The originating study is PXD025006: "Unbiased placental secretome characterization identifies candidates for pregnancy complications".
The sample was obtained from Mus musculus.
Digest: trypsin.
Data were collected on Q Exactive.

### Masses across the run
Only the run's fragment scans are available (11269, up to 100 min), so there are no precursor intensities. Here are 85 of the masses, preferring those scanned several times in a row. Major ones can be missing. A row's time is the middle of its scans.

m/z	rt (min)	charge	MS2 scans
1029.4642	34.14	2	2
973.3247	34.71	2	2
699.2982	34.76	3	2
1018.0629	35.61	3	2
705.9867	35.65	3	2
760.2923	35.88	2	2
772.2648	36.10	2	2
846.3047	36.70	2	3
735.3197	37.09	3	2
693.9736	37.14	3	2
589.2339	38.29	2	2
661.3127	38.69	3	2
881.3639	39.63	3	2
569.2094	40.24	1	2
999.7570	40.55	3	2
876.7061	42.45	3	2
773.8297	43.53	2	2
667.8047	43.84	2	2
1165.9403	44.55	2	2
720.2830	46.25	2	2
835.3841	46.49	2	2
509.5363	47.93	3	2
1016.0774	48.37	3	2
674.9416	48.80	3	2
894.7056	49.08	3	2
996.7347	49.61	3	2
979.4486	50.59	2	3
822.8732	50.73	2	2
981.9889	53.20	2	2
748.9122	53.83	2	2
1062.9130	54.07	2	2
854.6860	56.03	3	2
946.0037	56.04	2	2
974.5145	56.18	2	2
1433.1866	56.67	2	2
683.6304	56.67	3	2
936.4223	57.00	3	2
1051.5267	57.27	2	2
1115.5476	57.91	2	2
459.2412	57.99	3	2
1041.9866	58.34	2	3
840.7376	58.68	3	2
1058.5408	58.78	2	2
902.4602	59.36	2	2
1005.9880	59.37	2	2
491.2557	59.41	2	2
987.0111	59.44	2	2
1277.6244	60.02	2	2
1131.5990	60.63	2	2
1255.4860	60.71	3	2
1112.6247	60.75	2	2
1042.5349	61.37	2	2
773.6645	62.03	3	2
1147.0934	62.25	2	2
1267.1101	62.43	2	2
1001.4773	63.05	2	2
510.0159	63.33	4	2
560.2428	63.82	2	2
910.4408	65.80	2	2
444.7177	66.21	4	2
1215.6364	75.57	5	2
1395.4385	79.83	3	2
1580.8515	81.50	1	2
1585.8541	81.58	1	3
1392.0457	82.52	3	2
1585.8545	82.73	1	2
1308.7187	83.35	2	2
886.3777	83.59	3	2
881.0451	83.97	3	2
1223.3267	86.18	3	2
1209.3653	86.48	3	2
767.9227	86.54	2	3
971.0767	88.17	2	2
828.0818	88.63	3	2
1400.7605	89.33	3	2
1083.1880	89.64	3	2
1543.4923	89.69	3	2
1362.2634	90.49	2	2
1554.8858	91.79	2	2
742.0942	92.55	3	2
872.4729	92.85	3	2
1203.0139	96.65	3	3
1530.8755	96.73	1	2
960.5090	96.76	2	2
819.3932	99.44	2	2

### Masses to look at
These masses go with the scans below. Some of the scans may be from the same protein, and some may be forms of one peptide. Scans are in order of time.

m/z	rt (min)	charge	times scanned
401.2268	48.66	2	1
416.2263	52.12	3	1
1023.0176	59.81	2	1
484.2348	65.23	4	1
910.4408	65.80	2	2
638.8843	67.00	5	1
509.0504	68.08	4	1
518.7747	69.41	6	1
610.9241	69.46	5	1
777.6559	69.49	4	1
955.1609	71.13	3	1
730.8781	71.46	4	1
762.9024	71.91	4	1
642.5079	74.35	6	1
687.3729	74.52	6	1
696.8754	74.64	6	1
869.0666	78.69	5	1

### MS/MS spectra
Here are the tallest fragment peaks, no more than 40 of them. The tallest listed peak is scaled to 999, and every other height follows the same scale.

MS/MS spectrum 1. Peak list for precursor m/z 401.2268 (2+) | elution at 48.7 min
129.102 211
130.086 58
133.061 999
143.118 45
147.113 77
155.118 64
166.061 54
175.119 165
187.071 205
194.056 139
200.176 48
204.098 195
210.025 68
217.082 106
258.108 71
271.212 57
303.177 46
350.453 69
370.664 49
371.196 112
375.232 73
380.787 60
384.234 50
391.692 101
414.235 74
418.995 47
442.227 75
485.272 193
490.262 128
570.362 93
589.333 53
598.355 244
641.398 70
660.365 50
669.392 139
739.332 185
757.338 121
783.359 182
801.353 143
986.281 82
Plausible peptides:
#1 KVADALAN 0.95
Fragment ions:
129.102 211 ?
130.086 58 ?
133.061 999 y1
143.118 45 ?
147.113 77 ?
155.118 64 ?
166.061 54 ?
175.119 165 ?
187.071 205 y2-NH3
194.056 139 ?
200.176 48 a2
204.098 195 y2
210.025 68 ?
217.082 106 ?
258.108 71 internal-ADA
271.212 57 a3
303.177 46 ?
350.453 69 ?
370.664 49 ?
371.196 112 y4-NH3
375.232 73 ?
380.787 60 ?
384.234 50 ?
391.692 101 ?
414.235 74 b4
418.995 47 ?
442.227 75 ?
485.272 193 b5
490.262 128 ?
570.362 93 a6
589.333 53 ?
598.355 244 b6
641.398 70 a7
660.365 50 ?
669.392 139 b7
739.332 185 ?
757.338 121 ?
783.359 182 ?
801.353 143 ?
986.281 82 ?

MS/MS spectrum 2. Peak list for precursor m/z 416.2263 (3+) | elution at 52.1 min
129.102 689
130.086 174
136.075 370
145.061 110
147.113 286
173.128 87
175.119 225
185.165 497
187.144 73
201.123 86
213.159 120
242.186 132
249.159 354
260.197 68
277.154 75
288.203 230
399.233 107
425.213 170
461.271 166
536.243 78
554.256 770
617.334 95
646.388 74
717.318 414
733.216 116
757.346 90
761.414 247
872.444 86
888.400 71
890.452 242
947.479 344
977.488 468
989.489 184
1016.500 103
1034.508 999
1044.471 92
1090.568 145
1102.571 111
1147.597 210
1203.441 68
Plausible peptides: none found

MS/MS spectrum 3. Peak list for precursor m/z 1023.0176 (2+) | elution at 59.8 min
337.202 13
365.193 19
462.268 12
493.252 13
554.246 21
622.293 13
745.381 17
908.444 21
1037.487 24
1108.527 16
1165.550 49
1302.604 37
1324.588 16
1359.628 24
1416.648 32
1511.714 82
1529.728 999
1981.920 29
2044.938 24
Plausible peptides:
#1 AAWGKIGGHGAEYGAEALER picked at isotope +2 0.90
Fragment ions:
337.202 13 ?
365.193 19 internal-IGGH
462.268 12 ?
493.252 13 ?
554.246 21 ?
622.293 13 ?
745.381 17 y7
908.444 21 y8
1037.487 24 y9
1108.527 16 y10
1165.550 49 y11
1302.604 37 y12
1324.588 16 ?
1359.628 24 y13
1416.648 32 y14
1511.714 82 y15-H2O
1529.728 999 y15
1981.920 29 ?
2044.938 24 ?

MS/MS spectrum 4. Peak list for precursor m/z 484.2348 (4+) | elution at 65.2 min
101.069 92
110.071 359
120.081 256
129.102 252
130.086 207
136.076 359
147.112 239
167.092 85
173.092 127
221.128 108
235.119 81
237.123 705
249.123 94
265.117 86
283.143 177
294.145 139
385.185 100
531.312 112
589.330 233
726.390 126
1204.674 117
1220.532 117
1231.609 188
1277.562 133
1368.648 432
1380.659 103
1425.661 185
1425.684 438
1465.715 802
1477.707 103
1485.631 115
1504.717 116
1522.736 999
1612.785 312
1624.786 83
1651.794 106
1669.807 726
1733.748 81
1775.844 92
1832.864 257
Plausible peptides:
#1 TYFPH[Carbamidomethyl]FDVSHGSAQVKG 0.20
#2 TYFPHFDVSH[Carbamidomethyl]GSAQVKG 0.10
#3 [Carbamidomethyl]-TYFPHFDVSHGSAQVKG 0.05
#4 anything else 0.65
Same sequence; the site is what is uncertain.
Fragment ions for the leading candidate:
101.069 92 ?
110.071 359 imm(H)
120.081 256 imm(F)
129.102 252 ?
130.086 207 ?
136.076 359 imm(Y)
147.112 239 ?
167.092 85 ?
173.092 127 ?
221.128 108 ?
235.119 81 ?
237.123 705 a2
249.123 94 ?
265.117 86 b2
283.143 177 ?
294.145 139 ?
385.185 100 ?
531.312 112 ?
589.330 233 y6
726.390 126 ?
1204.674 117 ?
1220.532 117 ?
1231.609 188 y12
1277.562 133 ?
1368.648 432 ?
1380.659 103 ?
1425.661 185 ?
1425.684 438 y13
1465.715 802 ?
1477.707 103 ?
1485.631 115 ?
1504.717 116 y14-H2O
1522.736 999 y14
1612.785 312 ?
1624.786 83 ?
1651.794 106 y15-H2O
1669.807 726 y15
1733.748 81 ?
1775.844 92 ?
1832.864 257 y16

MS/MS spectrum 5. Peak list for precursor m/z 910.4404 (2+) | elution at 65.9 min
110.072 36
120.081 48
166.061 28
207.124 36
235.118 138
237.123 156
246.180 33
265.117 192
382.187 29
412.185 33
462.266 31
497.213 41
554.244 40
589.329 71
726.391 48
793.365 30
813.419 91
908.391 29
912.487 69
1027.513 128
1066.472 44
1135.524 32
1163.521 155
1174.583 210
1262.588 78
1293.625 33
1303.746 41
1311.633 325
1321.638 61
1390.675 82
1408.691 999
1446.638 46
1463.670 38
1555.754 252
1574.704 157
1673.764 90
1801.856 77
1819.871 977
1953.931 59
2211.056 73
Plausible peptides:
#1 TYFPHFDVSHGSAQVK 0.99
Fragment ions:
110.072 36 imm(H)
120.081 48 imm(F)
166.061 28 ?
207.124 36 internal-PH-CO
235.118 138 internal-PH
237.123 156 a2
246.180 33 y2
265.117 192 b2
382.187 29 internal-FPH
412.185 33 b3
462.266 31 ?
497.213 41 internal-PHFD
554.244 40 ?
589.329 71 y6
726.391 48 y7
793.365 30 b6
813.419 91 y8
908.391 29 b7
912.487 69 y9
1027.513 128 y10
1066.472 44 ?
1135.524 32 ?
1163.521 155 ?
1174.583 210 y11
1262.588 78 ?
1293.625 33 y12-H2O
1303.746 41 ?
1311.633 325 y12
1321.638 61 ?
1390.675 82 y13-H2O
1408.691 999 y13
1446.638 46 b13
1463.670 38 ?
1555.754 252 y14
1574.704 157 b14
1673.764 90 b15
1801.856 77 ?
1819.871 977 prec
1953.931 59 ?
2211.056 73 ?

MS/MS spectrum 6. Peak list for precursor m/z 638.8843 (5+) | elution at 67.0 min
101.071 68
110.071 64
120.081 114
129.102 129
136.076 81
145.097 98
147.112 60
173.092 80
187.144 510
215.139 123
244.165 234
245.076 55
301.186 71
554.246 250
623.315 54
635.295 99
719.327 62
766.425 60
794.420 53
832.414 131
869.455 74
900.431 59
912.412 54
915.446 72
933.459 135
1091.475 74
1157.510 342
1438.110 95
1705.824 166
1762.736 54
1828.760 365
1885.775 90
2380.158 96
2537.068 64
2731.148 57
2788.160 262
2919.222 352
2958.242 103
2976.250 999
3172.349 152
Plausible peptides:
#1 TLTSGGHAEH[Carbamidomethyl]EGKPYC[Carbamidomethyl]NHPC[Carbamidomethyl]YSAMFGPK 0.10
#2 TLTSGGH[Carbamidomethyl]AEHEGKPYC[Carbamidomethyl]NHPC[Carbamidomethyl]YSAMFGPK 0.10
#3 TLTSGGHAEHEGKPYC[Carbamidomethyl]NH[Carbamidomethyl]PC[Carbamidomethyl]YSAMFGPK 0.05
#4 TLTSGGHAEHEGK[Carbamidomethyl]PYC[Carbamidomethyl]NHPC[Carbamidomethyl]YSAMFGPK 0.05
#5 anything else 0.70
Same sequence; the site is what is uncertain.
Fragment ions for the leading candidate:
101.071 68 ?
110.071 64 imm(H)
120.081 114 imm(F)
129.102 129 y1-H2O
136.076 81 imm(Y)
145.097 98 ?
147.112 60 y1
173.092 80 ?
187.144 510 a2
215.139 123 b2
244.165 234 y2
245.076 55 ?
301.186 71 y3
554.246 250 ?
623.315 54 ?
635.295 99 ?
719.327 62 ?
766.425 60 ?
794.420 53 ?
832.414 131 ?
869.455 74 ?
900.431 59 y8
912.412 54 ?
915.446 72 ?
933.459 135 ?
1091.475 74 ?
1157.510 342 y10
1438.110 95 y25 2+
1705.824 166 ?
1762.736 54 ?
1828.760 365 y15
1885.775 90 ?
2380.158 96 ?
2537.068 64 y21
2731.148 57 y23
2788.160 262 y24
2919.222 352 ?
2958.242 103 y26-H2O
2976.250 999 y26
3172.349 152 ?

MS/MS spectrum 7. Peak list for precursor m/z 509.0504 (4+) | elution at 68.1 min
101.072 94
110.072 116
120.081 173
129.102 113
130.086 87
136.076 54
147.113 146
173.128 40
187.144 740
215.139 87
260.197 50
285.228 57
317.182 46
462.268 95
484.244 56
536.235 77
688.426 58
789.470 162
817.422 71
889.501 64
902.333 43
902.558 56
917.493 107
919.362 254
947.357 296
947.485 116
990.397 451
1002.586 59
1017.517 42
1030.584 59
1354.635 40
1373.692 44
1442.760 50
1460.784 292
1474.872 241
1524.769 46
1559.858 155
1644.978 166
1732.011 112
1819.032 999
Plausible peptides:
#1 TISSGIHLKH[Carbamidomethyl]ITSLEVIK 0.30
#2 TISSGIH[Carbamidomethyl]LKHITSLEVIK 0.25
#3 TISSGIHLK[Carbamidomethyl]HITSLEVIK 0.15
#4 anything else 0.30
Same sequence; the site is what is uncertain.
Fragment ions for the leading candidate:
101.072 94 ?
110.072 116 imm(H)
120.081 173 ?
129.102 113 y1-H2O
130.086 87 y1-NH3
136.076 54 ?
147.113 146 y1
173.128 40 ?
187.144 740 a2
215.139 87 b2
260.197 50 y2
285.228 57 ?
317.182 46 ?
462.268 95 ?
484.244 56 ?
536.235 77 ?
688.426 58 y6
789.470 162 y7
817.422 71 ?
889.501 64 ?
902.333 43 ?
902.558 56 y8
917.493 107 ?
919.362 254 ?
947.357 296 ?
947.485 116 ?
990.397 451 ?
1002.586 59 ?
1017.517 42 ?
1030.584 59 ?
1354.635 40 ?
1373.692 44 ?
1442.760 50 ?
1460.784 292 ?
1474.872 241 y12
1524.769 46 ?
1559.858 155 ?
1644.978 166 y14
1732.011 112 y15
1819.032 999 y16

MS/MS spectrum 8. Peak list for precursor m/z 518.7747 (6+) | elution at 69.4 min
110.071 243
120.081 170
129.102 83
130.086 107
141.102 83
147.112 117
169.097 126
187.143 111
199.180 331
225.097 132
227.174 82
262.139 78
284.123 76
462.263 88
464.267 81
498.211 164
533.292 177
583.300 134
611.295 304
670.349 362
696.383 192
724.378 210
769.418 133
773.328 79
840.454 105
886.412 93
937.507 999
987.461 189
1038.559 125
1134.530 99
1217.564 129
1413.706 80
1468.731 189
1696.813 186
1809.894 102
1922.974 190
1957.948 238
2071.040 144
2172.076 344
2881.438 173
Plausible peptides:
#1 LLSHC[Carbamidomethyl]LLVTLASH[Carbamidomethyl]HPADFTPAVHASLDK 0.35
#2 LLSHC[Carbamidomethyl]LLVTLASHH[Carbamidomethyl]PADFTPAVHASLDK 0.35
#3 anything else 0.30
Same sequence; the site is what is uncertain.
Fragment ions for the leading candidate:
110.071 243 imm(H)
120.081 170 imm(F)
129.102 83 y1-H2O
130.086 107 y1-NH3
141.102 83 internal-PA-CO
147.112 117 y1
169.097 126 internal-PA
187.143 111 ?
199.180 331 a2
225.097 132 internal-SH
227.174 82 b2
262.139 78 y2
284.123 76 internal-PAD
462.263 88 ?
464.267 81 ?
498.211 164 internal-LSHC[Carbamidomethyl]
533.292 177 y5
583.300 134 a5
611.295 304 b5
670.349 362 y6
696.383 192 a6
724.378 210 b6
769.418 133 y7
773.328 79 ?
840.454 105 y8
886.412 93 ?
937.507 999 y9
987.461 189 ?
1038.559 125 y10
1134.530 99 ?
1217.564 129 ?
1413.706 80 ?
1468.731 189 y14
1696.813 186 ?
1809.894 102 ?
1922.974 190 b17
1957.948 238 y18
2071.040 144 y19
2172.076 344 y20
2881.438 173 y26

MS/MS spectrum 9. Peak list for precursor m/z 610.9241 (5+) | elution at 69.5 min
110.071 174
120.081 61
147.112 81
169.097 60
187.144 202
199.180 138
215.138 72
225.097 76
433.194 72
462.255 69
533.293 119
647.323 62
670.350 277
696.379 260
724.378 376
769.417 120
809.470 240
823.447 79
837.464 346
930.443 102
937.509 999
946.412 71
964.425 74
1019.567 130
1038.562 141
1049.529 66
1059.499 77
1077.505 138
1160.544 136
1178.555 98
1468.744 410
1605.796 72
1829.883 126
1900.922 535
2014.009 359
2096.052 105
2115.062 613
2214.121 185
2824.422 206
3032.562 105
Plausible peptides:
#1 LLSHC[Carbamidomethyl]LLVTLASHHPADFTPAVHASLDK 0.99
Fragment ions:
110.071 174 imm(H)
120.081 61 imm(F)
147.112 81 y1
169.097 60 internal-PA
187.144 202 internal-TL-CO
199.180 138 a2
215.138 72 internal-TL
225.097 76 internal-SH
433.194 72 internal-ASHH
462.255 69 y4
533.293 119 y5
647.323 62 ?
670.350 277 y6
696.379 260 a6
724.378 376 b6
769.417 120 y7
809.470 240 a7
823.447 79 ?
837.464 346 b7
930.443 102 ?
937.509 999 y9
946.412 71 ?
964.425 74 ?
1019.567 130 b9-H2O
1038.562 141 y10
1049.529 66 y20-NH3 2+
1059.499 77 ?
1077.505 138 ?
1160.544 136 ?
1178.555 98 ?
1468.744 410 y14
1605.796 72 y15
1829.883 126 y17
1900.922 535 y18
2014.009 359 y19
2096.052 105 b19-H2O
2115.062 613 y20
2214.121 185 y21
2824.422 206 y26
3032.562 105 ?

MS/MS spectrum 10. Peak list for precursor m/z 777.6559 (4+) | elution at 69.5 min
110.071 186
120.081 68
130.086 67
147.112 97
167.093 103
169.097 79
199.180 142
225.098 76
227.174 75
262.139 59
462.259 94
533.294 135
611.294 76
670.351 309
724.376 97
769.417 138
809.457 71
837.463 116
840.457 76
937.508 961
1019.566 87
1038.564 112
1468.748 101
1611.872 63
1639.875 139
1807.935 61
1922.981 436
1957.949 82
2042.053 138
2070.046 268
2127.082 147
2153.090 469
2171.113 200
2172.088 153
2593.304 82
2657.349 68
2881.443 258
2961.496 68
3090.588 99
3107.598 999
Plausible peptides:
#1 LLSHC[Carbamidomethyl]LLVTLASH[Carbamidomethyl]HPADFTPAVHASLDK 0.35
#2 LLSHC[Carbamidomethyl]LLVTLASHH[Carbamidomethyl]PADFTPAVHASLDK 0.35
#3 anything else 0.30
Same sequence; the site is what is uncertain.
Fragment ions for the leading candidate:
110.071 186 imm(H)
120.081 68 imm(F)
130.086 67 y1-NH3
147.112 97 y1
167.093 103 ?
169.097 79 internal-PA
199.180 142 a2
225.098 76 internal-SH
227.174 75 b2
262.139 59 y2
462.259 94 y4
533.294 135 y5
611.294 76 b5
670.351 309 y6
724.376 97 b6
769.417 138 y7
809.457 71 ?
837.463 116 b7
840.457 76 y8
937.508 961 y9
1019.566 87 b9-H2O
1038.564 112 y10
1468.748 101 y14
1611.872 63 a14
1639.875 139 b14
1807.935 61 b16
1922.981 436 b17
1957.949 82 y18
2042.053 138 a18
2070.046 268 b18
2127.082 147 ?
2153.090 469 b19-H2O
2171.113 200 b19
2172.088 153 y20
2593.304 82 ?
2657.349 68 y24
2881.443 258 y26
2961.496 68 b27
3090.588 99 ?
3107.598 999 prec

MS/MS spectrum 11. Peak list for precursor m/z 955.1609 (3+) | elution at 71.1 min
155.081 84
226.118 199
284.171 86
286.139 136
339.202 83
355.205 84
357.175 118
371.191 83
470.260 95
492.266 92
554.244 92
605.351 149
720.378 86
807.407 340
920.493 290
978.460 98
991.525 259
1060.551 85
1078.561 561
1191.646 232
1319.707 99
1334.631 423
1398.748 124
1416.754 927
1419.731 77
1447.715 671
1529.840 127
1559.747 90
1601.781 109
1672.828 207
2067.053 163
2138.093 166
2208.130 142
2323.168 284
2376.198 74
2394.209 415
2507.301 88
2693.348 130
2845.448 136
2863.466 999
Plausible peptides:
#1 VADALANAAGHLDDLPGALSALSDLHAHK 0.99
Fragment ions:
155.081 84 internal-PG
226.118 199 internal-PGA
284.171 86 y2
286.139 136 b3
339.202 83 internal-LPGA
355.205 84 y3
357.175 118 b4
371.191 83 internal-ADAL
470.260 95 b5
492.266 92 y4
554.244 92 ?
605.351 149 y5
720.378 86 y6
807.407 340 y7
920.493 290 y8
978.460 98 ?
991.525 259 y9
1060.551 85 y10-H2O
1078.561 561 y10
1191.646 232 y11
1319.707 99 y13
1334.631 423 b14
1398.748 124 y14-H2O
1416.754 927 y14
1419.731 77 ?
1447.715 671 b15
1529.840 127 y15
1559.747 90 ?
1601.781 109 b17
1672.828 207 b18
2067.053 163 y20
2138.093 166 y21
2208.130 142 ?
2323.168 284 y23
2376.198 74 y24-H2O
2394.209 415 y24
2507.301 88 y25
2693.348 130 y27
2845.448 136 ?
2863.466 999 prec

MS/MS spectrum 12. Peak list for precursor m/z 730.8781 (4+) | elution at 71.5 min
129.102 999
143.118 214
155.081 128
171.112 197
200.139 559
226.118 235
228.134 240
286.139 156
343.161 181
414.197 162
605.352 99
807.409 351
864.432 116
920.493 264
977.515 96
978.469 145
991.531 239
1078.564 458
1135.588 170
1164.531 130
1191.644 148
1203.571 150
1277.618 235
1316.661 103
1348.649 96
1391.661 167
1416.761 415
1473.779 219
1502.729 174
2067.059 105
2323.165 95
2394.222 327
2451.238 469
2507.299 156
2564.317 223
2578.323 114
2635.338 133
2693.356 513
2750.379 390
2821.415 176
Plausible peptides:
#1 VAD[Carbamidomethyl]ALANAAGHLDDLPGALSALSDLHAHK 0.40
#2 [Carbamidomethyl]-VADALANAAGHLDDLPGALSALSDLHAHK 0.30
#3 anything else 0.30
Same sequence; the site is what is uncertain.
Fragment ions for the leading candidate:
129.102 999 y1-H2O
143.118 214 a2
155.081 128 internal-PG
171.112 197 b2
200.139 559 ?
226.118 235 internal-PGA
228.134 240 ?
286.139 156 ?
343.161 181 b3
414.197 162 b4
605.352 99 y5
807.409 351 y7
864.432 116 ?
920.493 264 y8
977.515 96 ?
978.469 145 ?
991.531 239 y9
1078.564 458 y10
1135.588 170 ?
1164.531 130 ?
1191.644 148 y11
1203.571 150 ?
1277.618 235 ?
1316.661 103 ?
1348.649 96 ?
1391.661 167 b14
1416.761 415 y14
1473.779 219 ?
1502.729 174 ?
2067.059 105 y20
2323.165 95 y23
2394.222 327 y24
2451.238 469 ?
2507.299 156 y25
2564.317 223 ?
2578.323 114 y26
2635.338 133 ?
2693.356 513 ?
2750.379 390 y27
2821.415 176 y28

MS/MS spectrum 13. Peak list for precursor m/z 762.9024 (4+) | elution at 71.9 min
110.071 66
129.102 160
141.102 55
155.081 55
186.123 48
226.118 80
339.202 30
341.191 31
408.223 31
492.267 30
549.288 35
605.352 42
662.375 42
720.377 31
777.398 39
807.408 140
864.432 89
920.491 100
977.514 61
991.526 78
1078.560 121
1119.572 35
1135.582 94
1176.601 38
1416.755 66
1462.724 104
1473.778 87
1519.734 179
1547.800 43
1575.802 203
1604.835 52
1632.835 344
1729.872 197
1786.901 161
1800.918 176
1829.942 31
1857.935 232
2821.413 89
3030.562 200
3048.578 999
Plausible peptides:
#1 [Carbamidomethyl]-KVADALANAAGHLDDLPGALSALSDLHAHK 0.30
#2 K[Carbamidomethyl]VADALANAAGHLDDLPGALSALSDLHAHK 0.05
#3 anything else 0.65
Same sequence; the site is what is uncertain.
Fragment ions for the leading candidate:
110.071 66 imm(H)
129.102 160 y1-H2O
141.102 55 ?
155.081 55 internal-PG
186.123 48 b1
226.118 80 internal-PGA
339.202 30 b3-NH3
341.191 31 ?
408.223 31 ?
492.267 30 y4
549.288 35 ?
605.352 42 y5
662.375 42 ?
720.377 31 y6
777.398 39 ?
807.408 140 y7
864.432 89 ?
920.491 100 y8
977.514 61 ?
991.526 78 y9
1078.560 121 y10
1119.572 35 ?
1135.582 94 ?
1176.601 38 b12
1416.755 66 y14
1462.724 104 ?
1473.778 87 ?
1519.734 179 b15
1547.800 43 ?
1575.802 203 ?
1604.835 52 a16
1632.835 344 b16
1729.872 197 b17
1786.901 161 b18
1800.918 176 ?
1829.942 31 a19
1857.935 232 b19
2821.413 89 ?
3030.562 200 ?
3048.578 999 prec

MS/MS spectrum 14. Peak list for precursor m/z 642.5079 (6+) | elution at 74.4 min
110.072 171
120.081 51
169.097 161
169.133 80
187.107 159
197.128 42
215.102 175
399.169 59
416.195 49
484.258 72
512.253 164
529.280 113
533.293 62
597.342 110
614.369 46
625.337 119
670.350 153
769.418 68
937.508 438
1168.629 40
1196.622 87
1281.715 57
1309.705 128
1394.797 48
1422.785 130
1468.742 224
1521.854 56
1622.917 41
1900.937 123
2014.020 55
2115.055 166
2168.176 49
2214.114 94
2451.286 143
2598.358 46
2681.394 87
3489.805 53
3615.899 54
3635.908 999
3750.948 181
Against scan 9, this peptide measures about 799.42 Da heavier. Shared peaks include that scan's y6, y7, y9, y14, y18, y19, y20 and y21.
Plausible peptides:
#1 VDPVNFKLLSHC[Carbamidomethyl]LLVTLASHHPADFTPAVHASLDK 0.90
Fragment ions:
110.072 171 imm(H)
120.081 51 imm(F)
169.097 161 internal-PA
169.133 80 internal-PV-CO
187.107 159 a2
197.128 42 internal-PV
215.102 175 b2
399.169 59 ?
416.195 49 ?
484.258 72 ?
512.253 164 ?
529.280 113 ?
533.293 62 y5
597.342 110 ?
614.369 46 ?
625.337 119 ?
670.350 153 y6
769.418 68 y7
937.508 438 y9
1168.629 40 ?
1196.622 87 ?
1281.715 57 ?
1309.705 128 ?
1394.797 48 ?
1422.785 130 ?
1468.742 224 y14
1521.854 56 ?
1622.917 41 ?
1900.937 123 y18
2014.020 55 y19
2115.055 166 y20
2168.176 49 ?
2214.114 94 y21
2451.286 143 ?
2598.358 46 ?
2681.394 87 ?
3489.805 53 ?
3615.899 54 ?
3635.908 999 y33
3750.948 181 y34

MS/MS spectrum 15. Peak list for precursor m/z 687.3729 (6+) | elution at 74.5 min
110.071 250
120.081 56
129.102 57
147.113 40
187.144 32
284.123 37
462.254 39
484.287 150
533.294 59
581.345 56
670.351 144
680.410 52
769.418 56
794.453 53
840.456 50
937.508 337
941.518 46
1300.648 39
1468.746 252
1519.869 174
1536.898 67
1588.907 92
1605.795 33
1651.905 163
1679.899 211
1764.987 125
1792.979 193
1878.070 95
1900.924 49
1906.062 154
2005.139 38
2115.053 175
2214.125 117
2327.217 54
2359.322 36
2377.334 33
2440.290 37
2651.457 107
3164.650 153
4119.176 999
Compared with scan 14, this peptide measures about 269.19 Da heavier. The peaks in common include that scan's y5, y6, y7, y9, y14, y18, y20 and y21. Shifted by that mass: scan 14's b2 to 484.287 (b4 here).
Plausible peptides:
#1 LRVDPVNFKLLSHC[Carbamidomethyl]LLVTLASHHPADFTPAVHASLDK 0.99
Fragment ions:
110.071 250 imm(H)
120.081 56 imm(F)
129.102 57 y1-H2O
147.113 40 y1
187.144 32 ?
284.123 37 internal-PAD
462.254 39 y4
484.287 150 b4
533.294 59 y5
581.345 56 b5
670.351 144 y6
680.410 52 b6
769.418 56 y7
794.453 53 b7
840.456 50 y8
937.508 337 y9
941.518 46 b8
1300.648 39 y12
1468.746 252 y14
1519.869 174 b13
1536.898 67 ?
1588.907 92 ?
1605.795 33 y15
1651.905 163 a14
1679.899 211 b14
1764.987 125 a15
1792.979 193 b15
1878.070 95 a16
1900.924 49 y18
1906.062 154 b16
2005.139 38 b17
2115.053 175 y20
2214.125 117 y21
2327.217 54 y22
2359.322 36 b21-H2O
2377.334 33 b21
2440.290 37 y23
2651.457 107 b23
3164.650 153 b28-H2O
4119.176 999 prec

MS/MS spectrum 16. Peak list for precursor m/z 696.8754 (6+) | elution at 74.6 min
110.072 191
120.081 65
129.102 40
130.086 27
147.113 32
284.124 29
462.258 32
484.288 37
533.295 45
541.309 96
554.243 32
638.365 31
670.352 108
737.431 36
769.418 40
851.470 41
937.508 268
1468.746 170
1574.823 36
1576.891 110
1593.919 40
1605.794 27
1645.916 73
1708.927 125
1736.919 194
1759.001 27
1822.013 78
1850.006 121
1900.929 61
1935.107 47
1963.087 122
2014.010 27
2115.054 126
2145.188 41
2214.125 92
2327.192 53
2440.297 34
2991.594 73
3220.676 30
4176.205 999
Relative to scan 15, this peptide measures about 57.02 Da heavier. Recurring here: scan 15's y9, y14, y15, y18, y20, y21, y22 and y23. Shifted by that mass: that scan's b4 to 541.309, b5 to 638.365, b6 to 737.431, b7 to 851.470, b13 to 1576.891.
Plausible peptides:
#1 [Carbamidomethyl]-LRVDPVNFKLLSHC[Carbamidomethyl]LLVTLASHHPADFTPAVHASLDK 0.75
#2 anything else 0.25
Fragment ions:
110.072 191 imm(H)
120.081 65 imm(F)
129.102 40 y1-H2O
130.086 27 y1-NH3
147.113 32 y1
284.124 29 internal-PAD
462.258 32 y4
484.288 37 ?
533.295 45 y5
541.309 96 b4
554.243 32 ?
638.365 31 b5
670.352 108 y6
737.431 36 b6
769.418 40 y7
851.470 41 b7
937.508 268 y9
1468.746 170 y14
1574.823 36 ?
1576.891 110 b13
1593.919 40 ?
1605.794 27 y15
1645.916 73 ?
1708.927 125 a14
1736.919 194 b14
1759.001 27 ?
1822.013 78 a15
1850.006 121 b15
1900.929 61 y18
1935.107 47 a16
1963.087 122 b16
2014.010 27 y19
2115.054 126 y20
2145.188 41 b18-H2O
2214.125 92 y21
2327.192 53 y22
2440.297 34 y23
2991.594 73 b26
3220.676 30 ?
4176.205 999 prec

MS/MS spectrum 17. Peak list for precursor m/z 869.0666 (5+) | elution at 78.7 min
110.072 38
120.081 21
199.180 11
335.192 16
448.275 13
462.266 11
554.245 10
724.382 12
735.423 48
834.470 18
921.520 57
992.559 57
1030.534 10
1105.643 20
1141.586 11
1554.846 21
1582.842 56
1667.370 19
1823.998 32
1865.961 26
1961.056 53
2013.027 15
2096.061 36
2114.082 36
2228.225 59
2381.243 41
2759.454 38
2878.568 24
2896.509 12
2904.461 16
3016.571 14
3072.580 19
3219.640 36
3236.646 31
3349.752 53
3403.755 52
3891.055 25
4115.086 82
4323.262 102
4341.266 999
Plausible peptides:
#1 LLSHC[Carbamidomethyl]LLVTLASHHPADFTPAVHASLDK[Carbamidomethyl]FLASVSTVLTSK 0.15
#2 LLSHC[Carbamidomethyl]LLVTLASHHPADFTPAVHASLDK[Carbamidomethyl]FIASVSTVLTSK 0.15
#3 LLSHC[Carbamidomethyl]LLVTLASHHPADFTPAVHASLD[Carbamidomethyl]KFLASVSTVLTSK 0.10
#4 anything else 0.60
Fragment ions for the leading candidate:
110.072 38 imm(H)
120.081 21 imm(F)
199.180 11 a2
335.192 16 y3
448.275 13 y4
462.266 11 ?
554.245 10 ?
724.382 12 b6
735.423 48 y7
834.470 18 ?
921.520 57 y9
992.559 57 y10
1030.534 10 b28 3+
1105.643 20 y11
1141.586 11 b21 2+
1554.846 21 a14
1582.842 56 b14
1667.370 19 ?
1823.998 32 y17
1865.961 26 b17
1961.056 53 y18
2013.027 15 b18
2096.061 36 b19-H2O
2114.082 36 b19
2228.225 59 y21
2381.243 41 b22
2759.454 38 y26
2878.568 24 ?
2896.509 12 y27
2904.461 16 b27
3016.571 14 y28-NH3
3072.580 19 b28-NH3
3219.640 36 b29-NH3
3236.646 31 b29
3349.752 53 b30
3403.755 52 b31-NH3
3891.055 25 y36
4115.086 82 y38
4323.262 102 ?
4341.266 999 prec

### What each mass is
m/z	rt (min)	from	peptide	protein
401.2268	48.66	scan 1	KVADALAN	a variant or close relative of Hba
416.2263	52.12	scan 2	no label	-
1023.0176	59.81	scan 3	AAWGKIGGHGAEYGAEALER picked at isotope +2	Hba (or a close relative)
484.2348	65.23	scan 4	TYFPH[Carbamidomethyl]FDVSHGSAQVKG (only a guess)	Hba (or a close relative), if the peptide is right
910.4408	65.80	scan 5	TYFPHFDVSHGSAQVK	Hba (or a close relative)
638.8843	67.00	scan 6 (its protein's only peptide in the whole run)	TLTSGGHAEH[Carbamidomethyl]EGKPYC[Carbamidomethyl]NHPC[Carbamidomethyl]YSAMFGPK (only a guess)	Crip1, if the peptide is right (rests on one peptide)
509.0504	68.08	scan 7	TISSGIHLKH[Carbamidomethyl]ITSLEVIK (only a guess)	Pf4, if the peptide is right
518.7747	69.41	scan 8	LLSHC[Carbamidomethyl]LLVTLASH[Carbamidomethyl]HPADFTPAVHASLDK (only a guess)	Hba (or a close relative), if the peptide is right
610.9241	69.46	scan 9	LLSHC[Carbamidomethyl]LLVTLASHHPADFTPAVHASLDK	Hba (or a close relative)
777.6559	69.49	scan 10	LLSHC[Carbamidomethyl]LLVTLASH[Carbamidomethyl]HPADFTPAVHASLDK (only a guess)	Hba (or a close relative), if the peptide is right
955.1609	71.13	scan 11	VADALANAAGHLDDLPGALSALSDLHAHK	a variant or close relative of Hba
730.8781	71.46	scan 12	VAD[Carbamidomethyl]ALANAAGHLDDLPGALSALSDLHAHK (only a guess)	a variant or close relative of Hba, if the peptide is right
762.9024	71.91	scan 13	[Carbamidomethyl]-KVADALANAAGHLDDLPGALSALSDLHAHK (only a guess)	a variant or close relative of Hba, if the peptide is right
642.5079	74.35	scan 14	VDPVNFKLLSHC[Carbamidomethyl]LLVTLASHHPADFTPAVHASLDK	Hba (or a close relative)
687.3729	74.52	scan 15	LRVDPVNFKLLSHC[Carbamidomethyl]LLVTLASHHPADFTPAVHASLDK	Hba (or a close relative)
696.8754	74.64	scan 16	[Carbamidomethyl]-LRVDPVNFKLLSHC[Carbamidomethyl]LLVTLASHHPADFTPAVHASLDK (uncertain)	Hba (or a close relative), if the peptide is right
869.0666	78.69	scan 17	LLSHC[Carbamidomethyl]LLVTLASHHPADFTPAVHASLDK[Carbamidomethyl]FLASVSTVLTSK (only a guess)	Hba (or a close relative), if the peptide is right

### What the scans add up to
- Scans 1, 3, 5, 9, 11, 14 and 15: 7 peptides of Hemoglobin subunit alpha (Hba, P01942) or of its close relatives. Scans 4, 8, 10, 12, 13, 16 and 17 may belong here too.